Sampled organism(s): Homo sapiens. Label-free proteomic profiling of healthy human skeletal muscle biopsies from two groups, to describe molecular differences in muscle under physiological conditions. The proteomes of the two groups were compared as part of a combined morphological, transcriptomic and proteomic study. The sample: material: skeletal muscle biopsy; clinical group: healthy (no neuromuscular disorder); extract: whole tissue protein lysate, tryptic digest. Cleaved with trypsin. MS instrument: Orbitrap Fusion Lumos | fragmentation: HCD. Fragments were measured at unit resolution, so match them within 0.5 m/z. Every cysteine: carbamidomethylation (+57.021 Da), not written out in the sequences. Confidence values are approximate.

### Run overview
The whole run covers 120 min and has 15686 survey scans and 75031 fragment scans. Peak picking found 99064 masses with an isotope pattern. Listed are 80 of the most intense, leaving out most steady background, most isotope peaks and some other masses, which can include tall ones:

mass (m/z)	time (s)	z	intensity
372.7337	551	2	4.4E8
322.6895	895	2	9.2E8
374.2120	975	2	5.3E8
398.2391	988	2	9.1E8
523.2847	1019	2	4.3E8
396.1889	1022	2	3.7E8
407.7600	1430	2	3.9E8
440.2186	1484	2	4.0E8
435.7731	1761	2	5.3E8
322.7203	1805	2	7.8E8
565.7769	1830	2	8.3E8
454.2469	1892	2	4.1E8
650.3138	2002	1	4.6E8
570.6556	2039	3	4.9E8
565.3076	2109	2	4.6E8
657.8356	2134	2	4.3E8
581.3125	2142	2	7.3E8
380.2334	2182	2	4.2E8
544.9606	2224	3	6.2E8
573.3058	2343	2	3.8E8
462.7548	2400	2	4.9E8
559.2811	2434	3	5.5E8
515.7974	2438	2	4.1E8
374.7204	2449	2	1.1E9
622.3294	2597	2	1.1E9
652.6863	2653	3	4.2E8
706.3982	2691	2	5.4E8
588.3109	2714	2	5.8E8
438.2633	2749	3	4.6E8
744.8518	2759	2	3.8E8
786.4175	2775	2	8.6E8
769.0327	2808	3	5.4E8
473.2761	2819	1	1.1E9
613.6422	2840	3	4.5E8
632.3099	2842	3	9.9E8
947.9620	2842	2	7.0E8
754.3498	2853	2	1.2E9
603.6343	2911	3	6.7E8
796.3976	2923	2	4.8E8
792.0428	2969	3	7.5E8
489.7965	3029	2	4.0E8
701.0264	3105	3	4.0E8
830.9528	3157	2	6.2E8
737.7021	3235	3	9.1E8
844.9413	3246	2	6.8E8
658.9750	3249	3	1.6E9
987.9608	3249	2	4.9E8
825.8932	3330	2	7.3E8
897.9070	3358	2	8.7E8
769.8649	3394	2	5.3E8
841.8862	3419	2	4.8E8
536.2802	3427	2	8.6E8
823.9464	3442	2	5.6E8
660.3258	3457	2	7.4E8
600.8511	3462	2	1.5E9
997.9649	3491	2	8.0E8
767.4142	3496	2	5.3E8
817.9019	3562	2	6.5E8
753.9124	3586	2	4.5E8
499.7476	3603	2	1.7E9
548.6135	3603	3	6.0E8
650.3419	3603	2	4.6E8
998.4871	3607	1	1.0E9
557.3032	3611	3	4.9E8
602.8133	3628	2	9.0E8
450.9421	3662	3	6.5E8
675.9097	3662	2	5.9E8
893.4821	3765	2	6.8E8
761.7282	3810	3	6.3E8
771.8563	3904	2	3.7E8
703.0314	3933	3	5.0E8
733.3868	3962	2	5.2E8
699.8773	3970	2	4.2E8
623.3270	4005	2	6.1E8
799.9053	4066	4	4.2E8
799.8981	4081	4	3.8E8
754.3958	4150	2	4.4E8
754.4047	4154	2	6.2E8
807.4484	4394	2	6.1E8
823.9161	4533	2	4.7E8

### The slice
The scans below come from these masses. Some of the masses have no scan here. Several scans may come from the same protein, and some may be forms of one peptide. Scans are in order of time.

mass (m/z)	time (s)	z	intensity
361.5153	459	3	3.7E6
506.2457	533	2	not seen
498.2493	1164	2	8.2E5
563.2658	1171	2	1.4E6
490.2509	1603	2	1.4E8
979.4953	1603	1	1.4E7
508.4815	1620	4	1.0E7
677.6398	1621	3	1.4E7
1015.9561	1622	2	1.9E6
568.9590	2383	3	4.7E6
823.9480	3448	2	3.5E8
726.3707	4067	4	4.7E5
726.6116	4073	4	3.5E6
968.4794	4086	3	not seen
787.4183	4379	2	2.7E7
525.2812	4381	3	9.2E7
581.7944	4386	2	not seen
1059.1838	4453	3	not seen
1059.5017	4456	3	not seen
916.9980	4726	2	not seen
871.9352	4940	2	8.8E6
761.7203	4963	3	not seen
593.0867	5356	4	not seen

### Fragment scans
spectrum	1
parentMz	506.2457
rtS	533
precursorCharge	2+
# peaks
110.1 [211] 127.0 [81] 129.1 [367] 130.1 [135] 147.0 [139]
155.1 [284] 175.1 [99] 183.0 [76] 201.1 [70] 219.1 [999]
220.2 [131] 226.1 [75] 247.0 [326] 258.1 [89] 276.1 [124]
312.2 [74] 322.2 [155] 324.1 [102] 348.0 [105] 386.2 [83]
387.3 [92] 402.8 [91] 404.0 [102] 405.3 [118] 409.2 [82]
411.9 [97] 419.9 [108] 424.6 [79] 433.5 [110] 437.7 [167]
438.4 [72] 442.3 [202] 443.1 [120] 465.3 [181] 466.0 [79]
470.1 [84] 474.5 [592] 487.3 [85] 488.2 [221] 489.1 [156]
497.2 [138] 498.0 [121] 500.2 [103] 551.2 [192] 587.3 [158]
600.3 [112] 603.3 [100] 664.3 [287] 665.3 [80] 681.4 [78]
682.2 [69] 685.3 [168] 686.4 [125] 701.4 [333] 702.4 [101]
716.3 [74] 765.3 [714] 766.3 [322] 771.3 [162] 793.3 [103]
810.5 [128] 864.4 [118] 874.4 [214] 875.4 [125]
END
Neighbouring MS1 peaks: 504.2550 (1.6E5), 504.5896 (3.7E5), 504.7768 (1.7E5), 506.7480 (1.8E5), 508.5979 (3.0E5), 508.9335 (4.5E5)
First choice: M[+15.9949]VTLM[+15.9949]QEK
Probability correct: 0.99
Other contenders: none close
Fragment matches: 219.1: a2; 765.3: y6; 129.1: y1-H2O; 247.0: b2; 766.3: y6 iso1; 664.3: y5; 551.2: y4; 147.0: y1; 497.2: parent-H2O(2+); 276.1: y2; 864.4: y7; 348.0: b3; 404.0: y3; 258.1: y2-H2O; 665.3: y5 iso1

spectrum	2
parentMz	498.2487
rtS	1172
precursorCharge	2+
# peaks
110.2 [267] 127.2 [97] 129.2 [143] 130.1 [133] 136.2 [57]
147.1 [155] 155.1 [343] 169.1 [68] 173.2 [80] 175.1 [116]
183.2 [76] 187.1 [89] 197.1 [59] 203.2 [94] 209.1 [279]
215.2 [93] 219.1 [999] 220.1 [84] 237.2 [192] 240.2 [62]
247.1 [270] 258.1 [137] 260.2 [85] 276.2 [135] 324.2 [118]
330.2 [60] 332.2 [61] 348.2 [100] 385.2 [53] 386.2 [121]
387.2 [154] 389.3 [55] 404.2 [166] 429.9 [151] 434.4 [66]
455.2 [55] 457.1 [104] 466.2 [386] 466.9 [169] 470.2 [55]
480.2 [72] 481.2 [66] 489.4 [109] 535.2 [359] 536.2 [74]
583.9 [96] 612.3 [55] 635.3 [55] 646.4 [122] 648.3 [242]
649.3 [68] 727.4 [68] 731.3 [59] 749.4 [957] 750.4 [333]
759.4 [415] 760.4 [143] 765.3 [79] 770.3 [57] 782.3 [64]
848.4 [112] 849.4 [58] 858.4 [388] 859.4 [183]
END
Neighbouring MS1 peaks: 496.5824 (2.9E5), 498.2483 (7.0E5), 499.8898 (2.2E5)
Against scan 1, this peptide measures about 15.99 Da lighter. The peaks in common include scan 1's b2, b3, y1, y2 and y3. Moved by the same mass: scan 1's y4 to 535.2, y5 to 648.3, y6 to 749.4, y7 to 848.4.
First choice: M[+15.9949]VTLMQEK
Probability correct: 0.99
Other contenders: none close
Fragment matches: 219.1: a2; 749.4: y6; 535.2: y4; 750.4: y6 iso1; 247.1: b2; 648.3: y5; 404.2: y3; 147.1: y1; 387.2: y3-NH3; 129.2: y1-H2O; 258.1: y2-H2O; 276.2: y2; 386.2: y3-H2O; 848.4: y7; 489.4: parent-H2O(2+); 348.2: b3; 536.2: y4 iso1; 649.3: y5 iso1; 330.2: b3-H2O; 731.3: y6-H2O; 849.4: b7

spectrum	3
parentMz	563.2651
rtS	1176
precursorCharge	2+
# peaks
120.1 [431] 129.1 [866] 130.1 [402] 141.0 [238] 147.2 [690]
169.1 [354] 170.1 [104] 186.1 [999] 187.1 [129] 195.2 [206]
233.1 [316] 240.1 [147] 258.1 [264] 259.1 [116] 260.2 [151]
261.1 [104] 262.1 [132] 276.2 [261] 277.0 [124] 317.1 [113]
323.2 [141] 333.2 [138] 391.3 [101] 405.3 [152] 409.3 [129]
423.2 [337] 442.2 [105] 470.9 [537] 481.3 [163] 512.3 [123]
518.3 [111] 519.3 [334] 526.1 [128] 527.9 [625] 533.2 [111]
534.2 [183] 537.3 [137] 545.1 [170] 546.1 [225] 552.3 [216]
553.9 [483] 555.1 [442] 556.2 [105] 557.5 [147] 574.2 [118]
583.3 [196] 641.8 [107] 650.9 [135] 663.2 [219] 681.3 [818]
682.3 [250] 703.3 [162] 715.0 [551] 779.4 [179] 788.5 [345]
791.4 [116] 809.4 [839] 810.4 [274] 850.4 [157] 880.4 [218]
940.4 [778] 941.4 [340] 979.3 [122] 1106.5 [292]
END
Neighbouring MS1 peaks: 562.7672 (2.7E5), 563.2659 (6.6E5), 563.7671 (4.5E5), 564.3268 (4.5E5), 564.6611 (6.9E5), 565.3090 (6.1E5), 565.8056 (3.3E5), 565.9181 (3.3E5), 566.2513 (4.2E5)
First choice: ANMKEEFEK
Probability correct: 0.99
Other contenders: none close
Fragment matches: 186.1: b2; 129.1: y1-H2O; 809.4: y6; 681.3: y5; 940.4: y7; 147.2: y1; 527.9: y8(2+); 470.9: y7(2+); 553.9: parent-H2O(2+); 120.1: imm. F; 169.1: b2-NH3; 941.4: y7 iso1; 423.2: y3; 810.4: y6 iso1; 258.1: y2-H2O; 276.2: y2; 682.3: y5 iso1; 552.3: y4; 703.3: b6; 850.4: b7; 405.3: y6(2+) or y3-H2O; 979.3: b8; 574.2: b5; 791.4: y6-H2O; 317.1: b3

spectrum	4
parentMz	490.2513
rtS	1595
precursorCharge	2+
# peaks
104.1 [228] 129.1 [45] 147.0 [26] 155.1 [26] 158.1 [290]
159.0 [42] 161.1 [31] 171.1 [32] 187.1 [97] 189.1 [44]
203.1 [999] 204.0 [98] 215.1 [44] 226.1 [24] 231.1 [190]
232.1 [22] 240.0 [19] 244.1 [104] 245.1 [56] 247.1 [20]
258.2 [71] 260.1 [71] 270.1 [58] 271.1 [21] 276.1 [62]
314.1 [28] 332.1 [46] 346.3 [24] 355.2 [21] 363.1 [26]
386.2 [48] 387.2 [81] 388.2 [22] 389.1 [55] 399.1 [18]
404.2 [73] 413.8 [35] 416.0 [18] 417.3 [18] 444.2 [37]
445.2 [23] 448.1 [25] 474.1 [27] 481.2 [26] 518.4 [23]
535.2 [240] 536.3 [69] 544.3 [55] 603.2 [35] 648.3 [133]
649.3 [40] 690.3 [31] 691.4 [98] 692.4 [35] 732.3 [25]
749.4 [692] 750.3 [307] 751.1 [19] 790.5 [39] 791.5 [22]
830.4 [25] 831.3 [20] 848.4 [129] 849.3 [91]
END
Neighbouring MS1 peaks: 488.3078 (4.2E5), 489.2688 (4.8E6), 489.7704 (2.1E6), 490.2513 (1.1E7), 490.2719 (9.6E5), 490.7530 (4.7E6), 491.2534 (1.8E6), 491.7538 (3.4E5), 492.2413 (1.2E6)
Relative to scan 2, this peptide measures about 15.99 Da lighter. Shared peaks include scan 2's y1, y2, y3, y4, y5, y6 and y7. Moved by the same mass: that scan's b2 to 231.1, b3 to 332.1.
First choice: MVTLMQEK
Probability correct: 0.99
Other contenders: none close
Fragment matches: 203.1: a2; 749.4: y6; 750.3: y6 iso1; 535.2: y4; 231.1: b2; 648.3: y5; 848.4: y7; 849.3: y7 iso1; 387.2: y3-NH3; 404.2: y3; 258.2: y2-H2O; 536.3: y4 iso1; 276.1: y2; 386.2: y3-H2O; 332.1: b3; 129.1: y1-H2O; 649.3: y5 iso1; 314.1: b3-H2O; 147.0: y1; 481.2: parent-H2O(2+); 830.4: y7-H2O; 732.3: y6-NH3; 388.2: y3-NH3 iso1

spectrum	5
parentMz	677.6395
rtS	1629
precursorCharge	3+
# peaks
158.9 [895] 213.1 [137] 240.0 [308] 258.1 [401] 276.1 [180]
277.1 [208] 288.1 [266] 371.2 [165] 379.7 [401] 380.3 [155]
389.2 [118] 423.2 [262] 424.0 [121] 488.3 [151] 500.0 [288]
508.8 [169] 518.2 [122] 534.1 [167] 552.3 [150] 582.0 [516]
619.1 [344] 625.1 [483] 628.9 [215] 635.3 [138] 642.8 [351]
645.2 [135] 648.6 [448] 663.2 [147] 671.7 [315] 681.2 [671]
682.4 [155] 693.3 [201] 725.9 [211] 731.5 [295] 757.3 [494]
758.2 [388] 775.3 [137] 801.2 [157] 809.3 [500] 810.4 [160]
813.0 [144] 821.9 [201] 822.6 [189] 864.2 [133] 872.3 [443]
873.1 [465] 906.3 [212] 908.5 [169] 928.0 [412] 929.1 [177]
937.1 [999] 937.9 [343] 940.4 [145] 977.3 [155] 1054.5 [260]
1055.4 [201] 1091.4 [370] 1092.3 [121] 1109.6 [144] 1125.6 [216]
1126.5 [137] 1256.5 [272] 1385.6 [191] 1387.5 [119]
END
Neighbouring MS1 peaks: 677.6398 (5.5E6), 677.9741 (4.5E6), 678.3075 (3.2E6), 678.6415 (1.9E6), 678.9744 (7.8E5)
Against scan 3, the neutral mass is about 905.38 Da heavier. The peaks in common include scan 3's y2, y3, y4, y5, y6 and y7. Shifted by that mass: scan 3's b2 to 1091.4 (b10 here).
First choice: SAETEKEMANMKEEFEK
Probability correct: 0.99
Other contenders: none close
Fragment matches: 937.1: y15(2+); 158.9: b2; 681.2: y5; 582.0: y14(3+); 809.3: y6; 757.3: y12(2+); 625.1: y15(3+); 648.6: y16(3+); 872.3: y14(2+); 258.1: y2-H2O; 1091.4: b10; 671.7: parent-H2O(3+); 500.0: b5-H2O; 1256.5: y10; 288.1: b3; 423.2: y3; 1054.5: y8; 1125.6: y9; 628.9: y10(2+) or b16(3+); 906.3: b8; 693.3: y11(2+); 821.9: y13(2+); 1055.4: y8 iso1; 1385.6: y11; 276.1: y2; 534.1: y4-H2O; 810.4: y6 iso1; 977.3: b9; 682.4: y5 iso1; 552.3: y4; 663.2: y5-H2O; 940.4: y7; 813.0: y13-H2O(2+); 1126.5: y9 iso1; 775.3: b7; 518.2: b5; 1092.3: b10 iso1; 389.2: b4

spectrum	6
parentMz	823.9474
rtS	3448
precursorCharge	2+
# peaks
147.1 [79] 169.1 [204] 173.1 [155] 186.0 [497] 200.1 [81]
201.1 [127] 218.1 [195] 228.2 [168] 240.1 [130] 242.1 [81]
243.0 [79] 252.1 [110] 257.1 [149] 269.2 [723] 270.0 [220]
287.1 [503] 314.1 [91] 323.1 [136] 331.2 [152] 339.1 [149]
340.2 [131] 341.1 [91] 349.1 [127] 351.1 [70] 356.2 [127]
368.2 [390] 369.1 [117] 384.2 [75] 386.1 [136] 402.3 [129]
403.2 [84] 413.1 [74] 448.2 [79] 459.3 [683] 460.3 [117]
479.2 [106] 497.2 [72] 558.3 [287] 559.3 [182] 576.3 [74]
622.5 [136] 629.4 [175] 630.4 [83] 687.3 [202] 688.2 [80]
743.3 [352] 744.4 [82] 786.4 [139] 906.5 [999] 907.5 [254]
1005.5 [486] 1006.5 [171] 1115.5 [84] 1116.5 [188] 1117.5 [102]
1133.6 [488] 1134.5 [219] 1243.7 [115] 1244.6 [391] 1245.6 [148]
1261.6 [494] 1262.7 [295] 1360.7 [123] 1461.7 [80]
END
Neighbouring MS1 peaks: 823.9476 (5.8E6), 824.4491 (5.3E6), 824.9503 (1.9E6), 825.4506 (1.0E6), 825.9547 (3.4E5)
First choice: GQTVQQVYNAVGALAK
Probability correct: 0.99
Other contenders: none close
Fragment matches: 906.5: y9; 269.2: b3-H2O; 459.3: y5; 287.1: b3; 186.0: b2; 1261.6: y12; 1133.6: y11; 1005.5: y10; 1244.6: y12-NH3; 368.2: b4-H2O; 743.3: y8; 1262.7: y12 iso1; 558.3: y6; 907.5: y9 iso1; 1134.5: y11 iso1; 169.1: b2-NH3; 218.1: y2; 1116.5: y11-NH3; 629.4: y7; 1006.5: y10 iso1; 331.2: y3; 1245.6: b12; 386.1: b4; 402.3: y4; 201.1: y2-NH3; 1360.7: y13; 460.3: y5 iso1; 1243.7: y12-H2O; 1117.5: y11-NH3 iso1; 630.4: y7 iso1; 744.4: y8 iso1; 200.1: y2-H2O; 1461.7: y14; 147.1: y1; 384.2: y4-H2O; 497.2: b5-NH3

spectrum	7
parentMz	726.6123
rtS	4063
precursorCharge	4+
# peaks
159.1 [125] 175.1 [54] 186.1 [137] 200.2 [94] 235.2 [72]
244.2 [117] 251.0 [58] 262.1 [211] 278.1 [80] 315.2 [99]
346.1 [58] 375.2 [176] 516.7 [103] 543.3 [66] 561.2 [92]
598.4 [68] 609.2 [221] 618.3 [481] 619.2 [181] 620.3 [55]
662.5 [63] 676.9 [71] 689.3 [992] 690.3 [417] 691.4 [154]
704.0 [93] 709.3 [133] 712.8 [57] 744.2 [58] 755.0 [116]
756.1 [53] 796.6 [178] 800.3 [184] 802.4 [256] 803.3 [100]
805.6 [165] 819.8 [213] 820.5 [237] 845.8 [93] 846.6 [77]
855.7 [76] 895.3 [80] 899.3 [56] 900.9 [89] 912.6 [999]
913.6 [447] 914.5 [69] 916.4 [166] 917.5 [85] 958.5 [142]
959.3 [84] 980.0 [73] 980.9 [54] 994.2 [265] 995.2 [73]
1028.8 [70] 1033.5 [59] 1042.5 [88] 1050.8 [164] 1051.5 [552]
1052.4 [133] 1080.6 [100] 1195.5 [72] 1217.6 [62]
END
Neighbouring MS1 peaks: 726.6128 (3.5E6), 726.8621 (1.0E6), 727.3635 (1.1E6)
First choice: GKPEAHFSLIHYAGTVDYN[+0.9840]IAGWLDK
Probability correct: 0.85
Other contenders: none close
Fragment matches: 912.6: b17(2+) or y16(2+); 689.3: y6; 1051.5: b19(2+); 618.3: y5; 690.3: y6 iso1; 994.2: b18(2+); 802.4: y7; 262.1: y2; 619.2: y5 iso1; 796.6: b15-H2O(2+); 375.2: y3; 805.6: b15(2+); 186.1: b2; 159.1: imm. W; 244.2: y2-H2O; 755.0: b14(2+); 1080.6: b10 or y9; 803.3: y7 iso1; 561.2: y4; 1042.5: b19-H2O(2+); 917.5: y8; 1195.5: y10; 598.4: y10(2+); 543.3: y4-H2O; 1217.6: b11; 899.3: y8-H2O

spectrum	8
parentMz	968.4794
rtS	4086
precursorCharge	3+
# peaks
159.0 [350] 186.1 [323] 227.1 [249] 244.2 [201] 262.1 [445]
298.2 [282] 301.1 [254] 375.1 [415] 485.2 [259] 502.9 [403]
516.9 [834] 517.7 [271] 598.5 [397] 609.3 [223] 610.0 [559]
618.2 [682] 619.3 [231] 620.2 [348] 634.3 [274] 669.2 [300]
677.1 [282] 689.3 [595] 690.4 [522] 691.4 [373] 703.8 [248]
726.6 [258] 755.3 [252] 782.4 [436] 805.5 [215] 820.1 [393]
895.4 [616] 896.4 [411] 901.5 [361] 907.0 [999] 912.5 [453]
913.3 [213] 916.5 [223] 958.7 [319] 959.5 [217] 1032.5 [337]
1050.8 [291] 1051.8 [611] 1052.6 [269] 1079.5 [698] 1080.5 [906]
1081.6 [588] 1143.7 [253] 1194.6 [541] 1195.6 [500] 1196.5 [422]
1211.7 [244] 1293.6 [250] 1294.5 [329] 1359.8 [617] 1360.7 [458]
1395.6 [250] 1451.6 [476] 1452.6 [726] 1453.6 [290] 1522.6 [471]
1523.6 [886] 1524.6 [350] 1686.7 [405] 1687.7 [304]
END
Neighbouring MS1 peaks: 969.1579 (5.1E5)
First choice: no confident match

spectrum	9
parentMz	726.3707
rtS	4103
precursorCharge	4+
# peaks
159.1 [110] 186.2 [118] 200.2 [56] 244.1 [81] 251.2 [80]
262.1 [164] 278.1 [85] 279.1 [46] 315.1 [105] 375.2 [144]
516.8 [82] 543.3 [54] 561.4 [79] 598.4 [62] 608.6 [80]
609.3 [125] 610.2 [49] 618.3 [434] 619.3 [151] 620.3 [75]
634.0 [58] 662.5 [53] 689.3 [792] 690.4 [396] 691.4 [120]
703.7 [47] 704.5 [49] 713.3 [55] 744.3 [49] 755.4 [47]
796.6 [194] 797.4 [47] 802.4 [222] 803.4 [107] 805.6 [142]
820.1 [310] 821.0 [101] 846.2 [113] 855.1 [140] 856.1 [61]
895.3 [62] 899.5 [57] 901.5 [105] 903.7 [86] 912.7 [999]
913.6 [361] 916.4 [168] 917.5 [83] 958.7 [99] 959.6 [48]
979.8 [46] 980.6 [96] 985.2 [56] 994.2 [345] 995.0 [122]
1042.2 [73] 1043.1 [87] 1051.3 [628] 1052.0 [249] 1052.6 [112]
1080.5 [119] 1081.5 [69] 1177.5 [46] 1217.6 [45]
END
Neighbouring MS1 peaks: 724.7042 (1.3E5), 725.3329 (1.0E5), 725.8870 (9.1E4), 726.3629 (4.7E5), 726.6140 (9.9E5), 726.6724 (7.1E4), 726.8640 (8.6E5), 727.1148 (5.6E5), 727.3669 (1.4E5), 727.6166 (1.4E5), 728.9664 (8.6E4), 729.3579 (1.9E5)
Against scan 7, this peptide measures about 0.97 Da lighter. Shared peaks include that scan's b18(2+), b19(2+), y2, y3, y4, y5, y6 and y7.
First choice: GKPEAHFSLIHYAGTVDYNIAGWLDK
Probability correct: 0.99
Other contenders: none close
Fragment matches: 912.7: b17(2+); 689.3: y6; 1051.3: b19(2+); 618.3: y5; 690.4: y6 iso1; 994.2: b18(2+); 802.4: y7; 796.6: b15-H2O(2+); 916.4: y8; 262.1: y2; 619.3: y5 iso1; 375.2: y3; 805.6: b15(2+); 855.1: b16(2+); 609.3: b11(2+); 1080.5: b10; 186.2: b2; 846.2: b16-H2O(2+); 1052.6: a10; 159.1: imm. W; 803.4: y7 iso1; 903.7: b17-H2O(2+) or y16-NH3(2+); 917.5: y8 iso1; 244.1: y2-H2O; 561.4: y4; 620.3: b6; 1042.2: b19-H2O(2+); 1081.5: b10 iso1; 899.5: y8-NH3; 985.2: b18-H2O(2+); 543.3: y4-H2O; 1177.5: y10-NH3; 1217.6: b11

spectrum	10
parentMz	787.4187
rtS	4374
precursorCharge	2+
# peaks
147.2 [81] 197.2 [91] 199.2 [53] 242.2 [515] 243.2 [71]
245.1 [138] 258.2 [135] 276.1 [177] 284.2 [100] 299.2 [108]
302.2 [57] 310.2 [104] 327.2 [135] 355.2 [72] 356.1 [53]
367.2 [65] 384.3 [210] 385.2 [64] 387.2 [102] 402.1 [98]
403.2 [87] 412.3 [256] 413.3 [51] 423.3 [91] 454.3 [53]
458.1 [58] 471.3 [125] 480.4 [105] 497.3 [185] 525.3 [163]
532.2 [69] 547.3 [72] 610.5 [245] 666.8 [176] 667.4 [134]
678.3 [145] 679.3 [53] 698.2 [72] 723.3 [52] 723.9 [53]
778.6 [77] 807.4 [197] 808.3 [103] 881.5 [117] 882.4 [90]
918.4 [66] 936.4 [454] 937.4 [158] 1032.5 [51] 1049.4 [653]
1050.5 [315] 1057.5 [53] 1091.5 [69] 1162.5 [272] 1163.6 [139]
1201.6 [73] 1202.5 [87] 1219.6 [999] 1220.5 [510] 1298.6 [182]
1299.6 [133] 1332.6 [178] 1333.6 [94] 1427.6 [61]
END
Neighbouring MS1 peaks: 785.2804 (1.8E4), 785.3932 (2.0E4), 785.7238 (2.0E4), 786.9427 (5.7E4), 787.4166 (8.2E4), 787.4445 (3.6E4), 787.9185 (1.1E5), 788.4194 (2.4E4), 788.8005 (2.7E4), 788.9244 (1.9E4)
First choice: AGLLGLLEEMRDEK
Probability correct: 0.99
Other contenders: none close
Fragment matches: 1219.6: y10; 1049.4: y8; 242.2: b3; 1220.5: y10 iso1; 936.4: y7; 1050.5: y8 iso1; 1162.5: y9; 412.3: b5; 610.5: y10(2+); 384.3: a5; 807.4: y6; 497.3: a6; 1298.6: b12; 1332.6: y11; 276.1: y2; 666.8: y11(2+); 525.3: b6; 937.4: y7 iso1; 678.3: y5; 1163.6: y9 iso1; 327.2: a4; 258.2: y2-H2O; 1299.6: b12 iso1; 808.3: y6 iso1; 1333.6: y11 iso1; 1202.5: y10-NH3; 147.2: y1; 778.6: parent-H2O(2+); 1201.6: y10-H2O; 355.2: b4; 547.3: y4; 918.4: y7-H2O; 679.3: y5 iso1; 723.3: y12(2+); 413.3: b5 iso1; 1032.5: y8-NH3

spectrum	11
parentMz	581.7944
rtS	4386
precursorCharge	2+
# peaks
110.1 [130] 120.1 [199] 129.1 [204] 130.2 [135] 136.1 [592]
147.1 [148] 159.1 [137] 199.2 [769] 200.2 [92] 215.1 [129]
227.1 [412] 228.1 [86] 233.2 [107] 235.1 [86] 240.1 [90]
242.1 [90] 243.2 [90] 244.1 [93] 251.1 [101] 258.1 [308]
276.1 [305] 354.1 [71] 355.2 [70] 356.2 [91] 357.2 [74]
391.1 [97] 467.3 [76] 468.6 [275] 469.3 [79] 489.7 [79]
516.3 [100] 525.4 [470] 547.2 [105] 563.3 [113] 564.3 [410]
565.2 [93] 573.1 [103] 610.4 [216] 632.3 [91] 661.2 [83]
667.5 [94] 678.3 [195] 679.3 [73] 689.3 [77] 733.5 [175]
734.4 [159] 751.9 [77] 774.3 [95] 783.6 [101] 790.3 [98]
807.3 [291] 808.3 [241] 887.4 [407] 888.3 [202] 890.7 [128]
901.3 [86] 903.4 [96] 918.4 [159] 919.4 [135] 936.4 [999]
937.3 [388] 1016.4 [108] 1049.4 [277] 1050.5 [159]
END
Against scan 10, this peptide measures about 411.25 Da lighter. Recurring here: that scan's y1, y2, y4, y5, y6, y7 and y8. Moved by the same mass: scan 10's b12 to 887.4 (b7 here).
First choice: LLEEMRDEK
Probability correct: 0.99
Other contenders: none close
Fragment matches: 936.4: y7; 199.2: a2; 525.4: y8(2+); 227.1: b2; 887.4: b7; 937.3: y7 iso1; 258.1: y2-H2O; 276.1: y2; 807.3: y6; 1049.4: y8; 129.1: y1-H2O; 888.3: b7 iso1; 678.3: y5; 918.4: y7-H2O; 1050.5: y8 iso1; 147.1: y1; 1016.4: b8; 547.2: y4; 790.3: y6-NH3; 391.1: y3; 356.2: b3; 467.3: b4-H2O; 679.3: y5 iso1

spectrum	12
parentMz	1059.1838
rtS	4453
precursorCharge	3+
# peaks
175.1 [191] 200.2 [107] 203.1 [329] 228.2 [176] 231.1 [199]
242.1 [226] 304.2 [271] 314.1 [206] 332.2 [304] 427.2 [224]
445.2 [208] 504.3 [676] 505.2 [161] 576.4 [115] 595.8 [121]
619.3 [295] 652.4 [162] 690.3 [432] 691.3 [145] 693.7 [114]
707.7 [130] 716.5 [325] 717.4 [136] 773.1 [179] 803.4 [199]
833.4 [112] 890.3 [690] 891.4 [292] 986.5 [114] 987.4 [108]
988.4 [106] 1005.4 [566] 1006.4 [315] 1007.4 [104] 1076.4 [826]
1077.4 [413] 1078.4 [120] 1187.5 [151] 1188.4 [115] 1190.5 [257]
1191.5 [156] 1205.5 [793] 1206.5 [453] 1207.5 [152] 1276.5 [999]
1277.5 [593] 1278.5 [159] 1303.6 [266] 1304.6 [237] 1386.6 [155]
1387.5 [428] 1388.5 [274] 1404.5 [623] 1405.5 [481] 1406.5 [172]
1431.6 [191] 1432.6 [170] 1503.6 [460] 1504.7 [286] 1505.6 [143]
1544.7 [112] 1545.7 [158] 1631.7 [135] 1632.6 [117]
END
First choice: MVTLMQEKNDLQLQVQAEADSLADAEER
Probability correct: 0.99
Other contenders: none close
Fragment matches: 1276.5: y12; 1076.4: y10; 1205.5: y11; 890.3: y8; 504.3: y4; 1404.5: y13; 1277.5: y12 iso1; 1005.4: y9; 1405.5: y13 iso1; 1503.6: y14; 1206.5: y11 iso1; 690.3: y6; 1387.5: y13-NH3; 1077.4: y10 iso1; 203.1: a2; 716.5: b12(2+); 1006.4: y9 iso1; 332.2: b3; 619.3: y5; 891.4: y8 iso1; 1504.7: y14 iso1; 1388.5: y13-NH3 iso1; 304.2: y2; 1303.6: b11; 1190.5: b10; 1304.6: b11 iso1; 427.2: b4-H2O; 445.2: b4; 314.1: b3-H2O; 231.1: b2; 803.4: y7; 175.1: y1; 1431.6: b12; 773.1: b13(2+); 1432.6: b12 iso1; 652.4: b11(2+); 505.2: y4 iso1; 1191.5: b10 iso1; 1386.6: y13-H2O; 1187.5: y11-H2O or b21(2+); 691.3: y6 iso1; 1631.7: y15; 595.8: b10(2+); 1632.6: y15 iso1; 576.4: b5; 986.5: b17(2+); 833.4: b7; 1544.7: b13

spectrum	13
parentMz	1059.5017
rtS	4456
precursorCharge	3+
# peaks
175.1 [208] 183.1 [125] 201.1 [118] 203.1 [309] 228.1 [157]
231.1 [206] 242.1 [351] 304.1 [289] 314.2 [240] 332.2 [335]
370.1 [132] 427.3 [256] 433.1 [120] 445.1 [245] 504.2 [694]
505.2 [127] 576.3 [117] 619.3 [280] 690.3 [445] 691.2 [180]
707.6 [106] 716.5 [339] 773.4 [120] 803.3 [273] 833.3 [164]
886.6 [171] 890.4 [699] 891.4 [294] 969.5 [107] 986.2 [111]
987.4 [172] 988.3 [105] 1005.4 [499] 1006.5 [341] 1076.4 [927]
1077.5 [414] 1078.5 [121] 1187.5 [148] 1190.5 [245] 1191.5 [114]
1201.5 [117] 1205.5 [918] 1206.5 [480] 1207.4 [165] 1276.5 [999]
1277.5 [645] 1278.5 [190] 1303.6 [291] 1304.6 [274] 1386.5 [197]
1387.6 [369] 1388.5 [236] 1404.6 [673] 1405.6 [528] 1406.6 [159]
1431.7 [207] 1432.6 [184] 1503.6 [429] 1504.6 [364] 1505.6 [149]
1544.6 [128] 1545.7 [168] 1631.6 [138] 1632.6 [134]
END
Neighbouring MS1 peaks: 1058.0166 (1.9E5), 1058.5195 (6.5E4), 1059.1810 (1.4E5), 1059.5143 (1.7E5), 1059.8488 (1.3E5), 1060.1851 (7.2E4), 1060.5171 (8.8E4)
First choice: MVTLMQEKNDLQ[+0.9840]LQVQAEADSLADAEER
Probability correct: 0.25
Other contenders: MVTLMQEKNDLQLQVQ[+0.9840]AEADSLADAEER (prob. 0.20); MVTLMQEKN[+0.9840]DLQLQVQAEADSLADAEER (prob. 0.15); MVTLMQEKNDLQLQ[+0.9840]VQAEADSLADAEER (prob. 0.05)
The peaks do not settle the modification site.
Fragment matches (top candidate): 1276.5: y12; 1076.4: y10; 1205.5: y11; 890.4: y8; 504.2: y4; 1404.6: y13; 1277.5: y12 iso1; 1405.6: y13 iso1; 1005.4: y9; 1206.5: y11 iso1; 690.3: y6; 1503.6: y14; 1077.5: y10 iso1; 1387.6: y13-NH3; 1504.6: y14 iso1; 1006.5: y9 iso1; 332.2: b3; 203.1: a2; 891.4: y8 iso1; 1303.6: b11; 304.1: y2; 619.3: y5; 1304.6: b11 iso1; 803.3: y7; 427.3: b4-H2O; 1190.5: b10; 445.1: b4; 314.2: b3-H2O; 1388.5: y13-NH3 iso1; 175.1: y1; 231.1: b2; 1386.5: y13-H2O; 691.2: y6 iso1; 987.4: y9-H2O; 1545.7: b13; 833.3: b7; 1187.5: b21(2+) or y11-H2O; 1631.6: y15; 1632.6: y15 iso1; 505.2: y4 iso1; 773.4: b13(2+); 433.1: y3; 576.3: b5; 1191.5: b10 iso1; 988.3: y9-H2O iso1

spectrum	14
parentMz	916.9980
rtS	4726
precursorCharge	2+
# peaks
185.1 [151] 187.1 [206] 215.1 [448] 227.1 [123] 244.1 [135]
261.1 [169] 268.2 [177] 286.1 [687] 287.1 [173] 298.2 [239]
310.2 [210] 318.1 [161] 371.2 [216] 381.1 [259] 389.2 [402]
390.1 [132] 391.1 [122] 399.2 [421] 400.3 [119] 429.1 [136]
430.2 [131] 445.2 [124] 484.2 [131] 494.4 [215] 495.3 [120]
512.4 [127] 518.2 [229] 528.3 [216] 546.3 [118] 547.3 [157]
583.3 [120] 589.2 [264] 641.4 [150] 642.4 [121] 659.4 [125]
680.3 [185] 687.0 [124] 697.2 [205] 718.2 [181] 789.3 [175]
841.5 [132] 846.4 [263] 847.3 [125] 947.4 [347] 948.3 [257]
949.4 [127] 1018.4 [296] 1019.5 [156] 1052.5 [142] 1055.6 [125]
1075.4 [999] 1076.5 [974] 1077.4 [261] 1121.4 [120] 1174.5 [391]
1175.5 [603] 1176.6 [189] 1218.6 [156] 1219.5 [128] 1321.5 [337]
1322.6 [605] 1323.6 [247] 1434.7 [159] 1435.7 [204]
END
First choice: TLALLFVGATGAEAEAGGGK
Probability correct: 0.90
Other contenders: none close
Fragment matches: 1075.4: y13; 286.1: b3; 215.1: b2; 399.2: b4; 389.2: y5; 1174.5: y14; 947.4: y11; 1321.5: y15; 1018.4: y12; 589.2: y7; 846.4: y10; 381.1: b4-H2O; 948.3: y11 iso1; 518.2: y6; 371.2: a4 or y5-H2O; 187.1: a2 or y2-NH3; 718.2: y8; 268.2: b3-H2O; 789.3: y9; 261.1: y3; 318.1: y4; 1434.7: y16; 1019.5: y12 iso1; 641.4: b6-H2O; 244.1: y3-NH3; 390.1: y5 iso1; 484.2: a5; 512.4: b5; 659.4: b6; 847.3: y10 iso1; 400.3: b4 iso1

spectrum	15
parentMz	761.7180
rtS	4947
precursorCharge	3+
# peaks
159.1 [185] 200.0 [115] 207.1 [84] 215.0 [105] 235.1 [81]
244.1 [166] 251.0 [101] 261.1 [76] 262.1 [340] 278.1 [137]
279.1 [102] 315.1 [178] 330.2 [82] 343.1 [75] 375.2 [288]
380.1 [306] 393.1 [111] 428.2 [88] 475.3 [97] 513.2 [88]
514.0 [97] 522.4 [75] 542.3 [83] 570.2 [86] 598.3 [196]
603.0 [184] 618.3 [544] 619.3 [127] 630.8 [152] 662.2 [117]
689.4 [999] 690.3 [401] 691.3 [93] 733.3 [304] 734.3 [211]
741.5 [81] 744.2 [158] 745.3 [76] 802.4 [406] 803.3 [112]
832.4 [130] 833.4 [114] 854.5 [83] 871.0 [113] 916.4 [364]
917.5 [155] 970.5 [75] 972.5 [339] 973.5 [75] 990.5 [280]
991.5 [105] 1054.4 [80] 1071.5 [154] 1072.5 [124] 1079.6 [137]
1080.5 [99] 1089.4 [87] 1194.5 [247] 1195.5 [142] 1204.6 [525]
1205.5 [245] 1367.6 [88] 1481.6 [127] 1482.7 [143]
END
Relative to scan 9, the neutral mass is about 619.32 Da lighter. Recurring here: that scan's y2, y3, y5, y6, y7 and y8. Moved by the same mass, divided by the ion's charge: scan 9's b11 to 598.3 (b5 here), b17(2+) to 603.0 (b11(2+) here), b19(2+) to 741.5 (b13(2+) here).
First choice: FSLIHYAGTVDYNIAGWLDK
Probability correct: 0.99
Other contenders: none close
Fragment matches: 689.4: y6; 618.3: y5; 1204.6: b11; 802.4: y7; 690.3: y6 iso1; 916.4: y8; 262.1: y2; 972.5: b9-H2O; 375.2: y3; 990.5: b9; 1194.5: y10; 1205.5: b11 iso1; 598.3: b5; 159.1: imm. W; 603.0: b11(2+); 244.1: y2-H2O; 917.5: y8 iso1; 1482.7: b13 iso1; 1195.5: y10 iso1; 1079.6: y9; 832.4: b7; 1481.6: b13; 619.3: y5 iso1; 803.3: y7 iso1; 991.5: b9 iso1; 1080.5: y9 iso1; 1367.6: b12; 1089.4: b10; 207.1: a2; 330.2: b3-H2O; 741.5: b13(2+); 235.1: b2; 973.5: b9-H2O iso1

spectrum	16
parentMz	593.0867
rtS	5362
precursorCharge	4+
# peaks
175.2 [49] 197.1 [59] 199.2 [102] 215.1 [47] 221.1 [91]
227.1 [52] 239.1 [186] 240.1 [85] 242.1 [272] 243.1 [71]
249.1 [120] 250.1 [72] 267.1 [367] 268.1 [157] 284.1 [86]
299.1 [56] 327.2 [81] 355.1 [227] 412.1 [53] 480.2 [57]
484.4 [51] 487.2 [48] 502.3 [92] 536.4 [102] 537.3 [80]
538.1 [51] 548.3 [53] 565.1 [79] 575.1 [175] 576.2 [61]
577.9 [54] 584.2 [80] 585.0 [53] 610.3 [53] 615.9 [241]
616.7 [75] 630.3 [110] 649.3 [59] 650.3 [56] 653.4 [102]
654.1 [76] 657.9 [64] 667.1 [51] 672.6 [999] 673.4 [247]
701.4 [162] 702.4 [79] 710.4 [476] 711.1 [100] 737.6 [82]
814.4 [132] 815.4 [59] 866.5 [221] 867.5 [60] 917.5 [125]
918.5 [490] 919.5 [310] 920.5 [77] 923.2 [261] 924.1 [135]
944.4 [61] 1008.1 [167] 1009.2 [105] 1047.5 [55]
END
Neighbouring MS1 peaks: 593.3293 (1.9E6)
First choice: AGLLGLLEEMRDEKLAQLITR
Probability correct: 0.50
Other contenders: AGLLGLLEEMRDEKLAQIITR (prob. 0.50)
The I/L forms fit the peaks equally well.
Fragment matches (top candidate): 672.6: y17(3+); 710.4: y18(3+); 242.1: b3; 923.2: y15(2+); 615.9: y15(3+); 355.1: b4; 866.5: y14(2+); 1008.1: y17(2+); 701.4: y6; 814.4: y7; 630.3: y5; 536.4: y9(2+); 653.4: y16(3+); 502.3: y4; 737.6: y12(2+); 327.2: a4; 702.4: y6 iso1; 815.4: y7 iso1; 1047.5: b19(2+); 412.1: b5; 175.2: y1

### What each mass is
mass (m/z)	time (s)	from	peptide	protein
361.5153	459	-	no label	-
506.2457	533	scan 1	M[+15.9949]VTLM[+15.9949]QEK	MYH1 (or a close relative)
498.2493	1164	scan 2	M[+15.9949]VTLMQEK	MYH1 (or a close relative)
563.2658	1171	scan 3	ANMKEEFEK	MYH1 (or a close relative)
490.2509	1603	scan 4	MVTLMQEK	MYH1 (or a close relative)
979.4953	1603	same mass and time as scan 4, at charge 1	MVTLMQEK	MYH1 (or a close relative)
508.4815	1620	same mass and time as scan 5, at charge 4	SAETEKEMANMKEEFEK	MYH1 (or a close relative)
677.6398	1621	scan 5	SAETEKEMANMKEEFEK	MYH1 (or a close relative)
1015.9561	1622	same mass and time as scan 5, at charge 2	SAETEKEMANMKEEFEK	MYH1 (or a close relative)
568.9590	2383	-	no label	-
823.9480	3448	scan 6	GQTVQQVYNAVGALAK	MYH1 (or a close relative)
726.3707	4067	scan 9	GKPEAHFSLIHYAGTVDYNIAGWLDK	MYH1
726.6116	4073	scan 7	GKPEAHFSLIHYAGTVDYN[+0.9840]IAGWLDK	MYH1
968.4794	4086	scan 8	no label	-
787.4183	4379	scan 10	AGLLGLLEEMRDEK	MYH1 (or a close relative)
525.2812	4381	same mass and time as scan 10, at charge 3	AGLLGLLEEMRDEK	MYH1 (or a close relative)
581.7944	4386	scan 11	LLEEMRDEK	MYH1 (or a close relative)
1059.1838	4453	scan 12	MVTLMQEKNDLQLQVQAEADSLADAEER	MYH1
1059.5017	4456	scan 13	MVTLMQEKNDLQ[+0.9840]LQVQAEADSLADAEER (only a guess)	MYH1, if the peptide is right
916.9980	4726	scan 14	TLALLFVGATGAEAEAGGGK	MYH1
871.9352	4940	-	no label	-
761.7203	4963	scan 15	FSLIHYAGTVDYNIAGWLDK	MYH1
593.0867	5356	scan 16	AGLLGLLEEMRDEKLAQLITR (I or L uncertain)	MYH1 (or a close relative)

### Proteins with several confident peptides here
- Scans 1, 2, 3, 4, 5, 6, 7, 9, 10, 11, 12, 14, 15 and 16: 11 peptides of Myosin-1 (MYH1, P12882). These scans cover residues 417-432, 574-599, 619-638, 771-791, 846-862 and 881-908 of its 1939 residues. 7 of the peptides could also come from a close relative. Scan 13 may belong here too.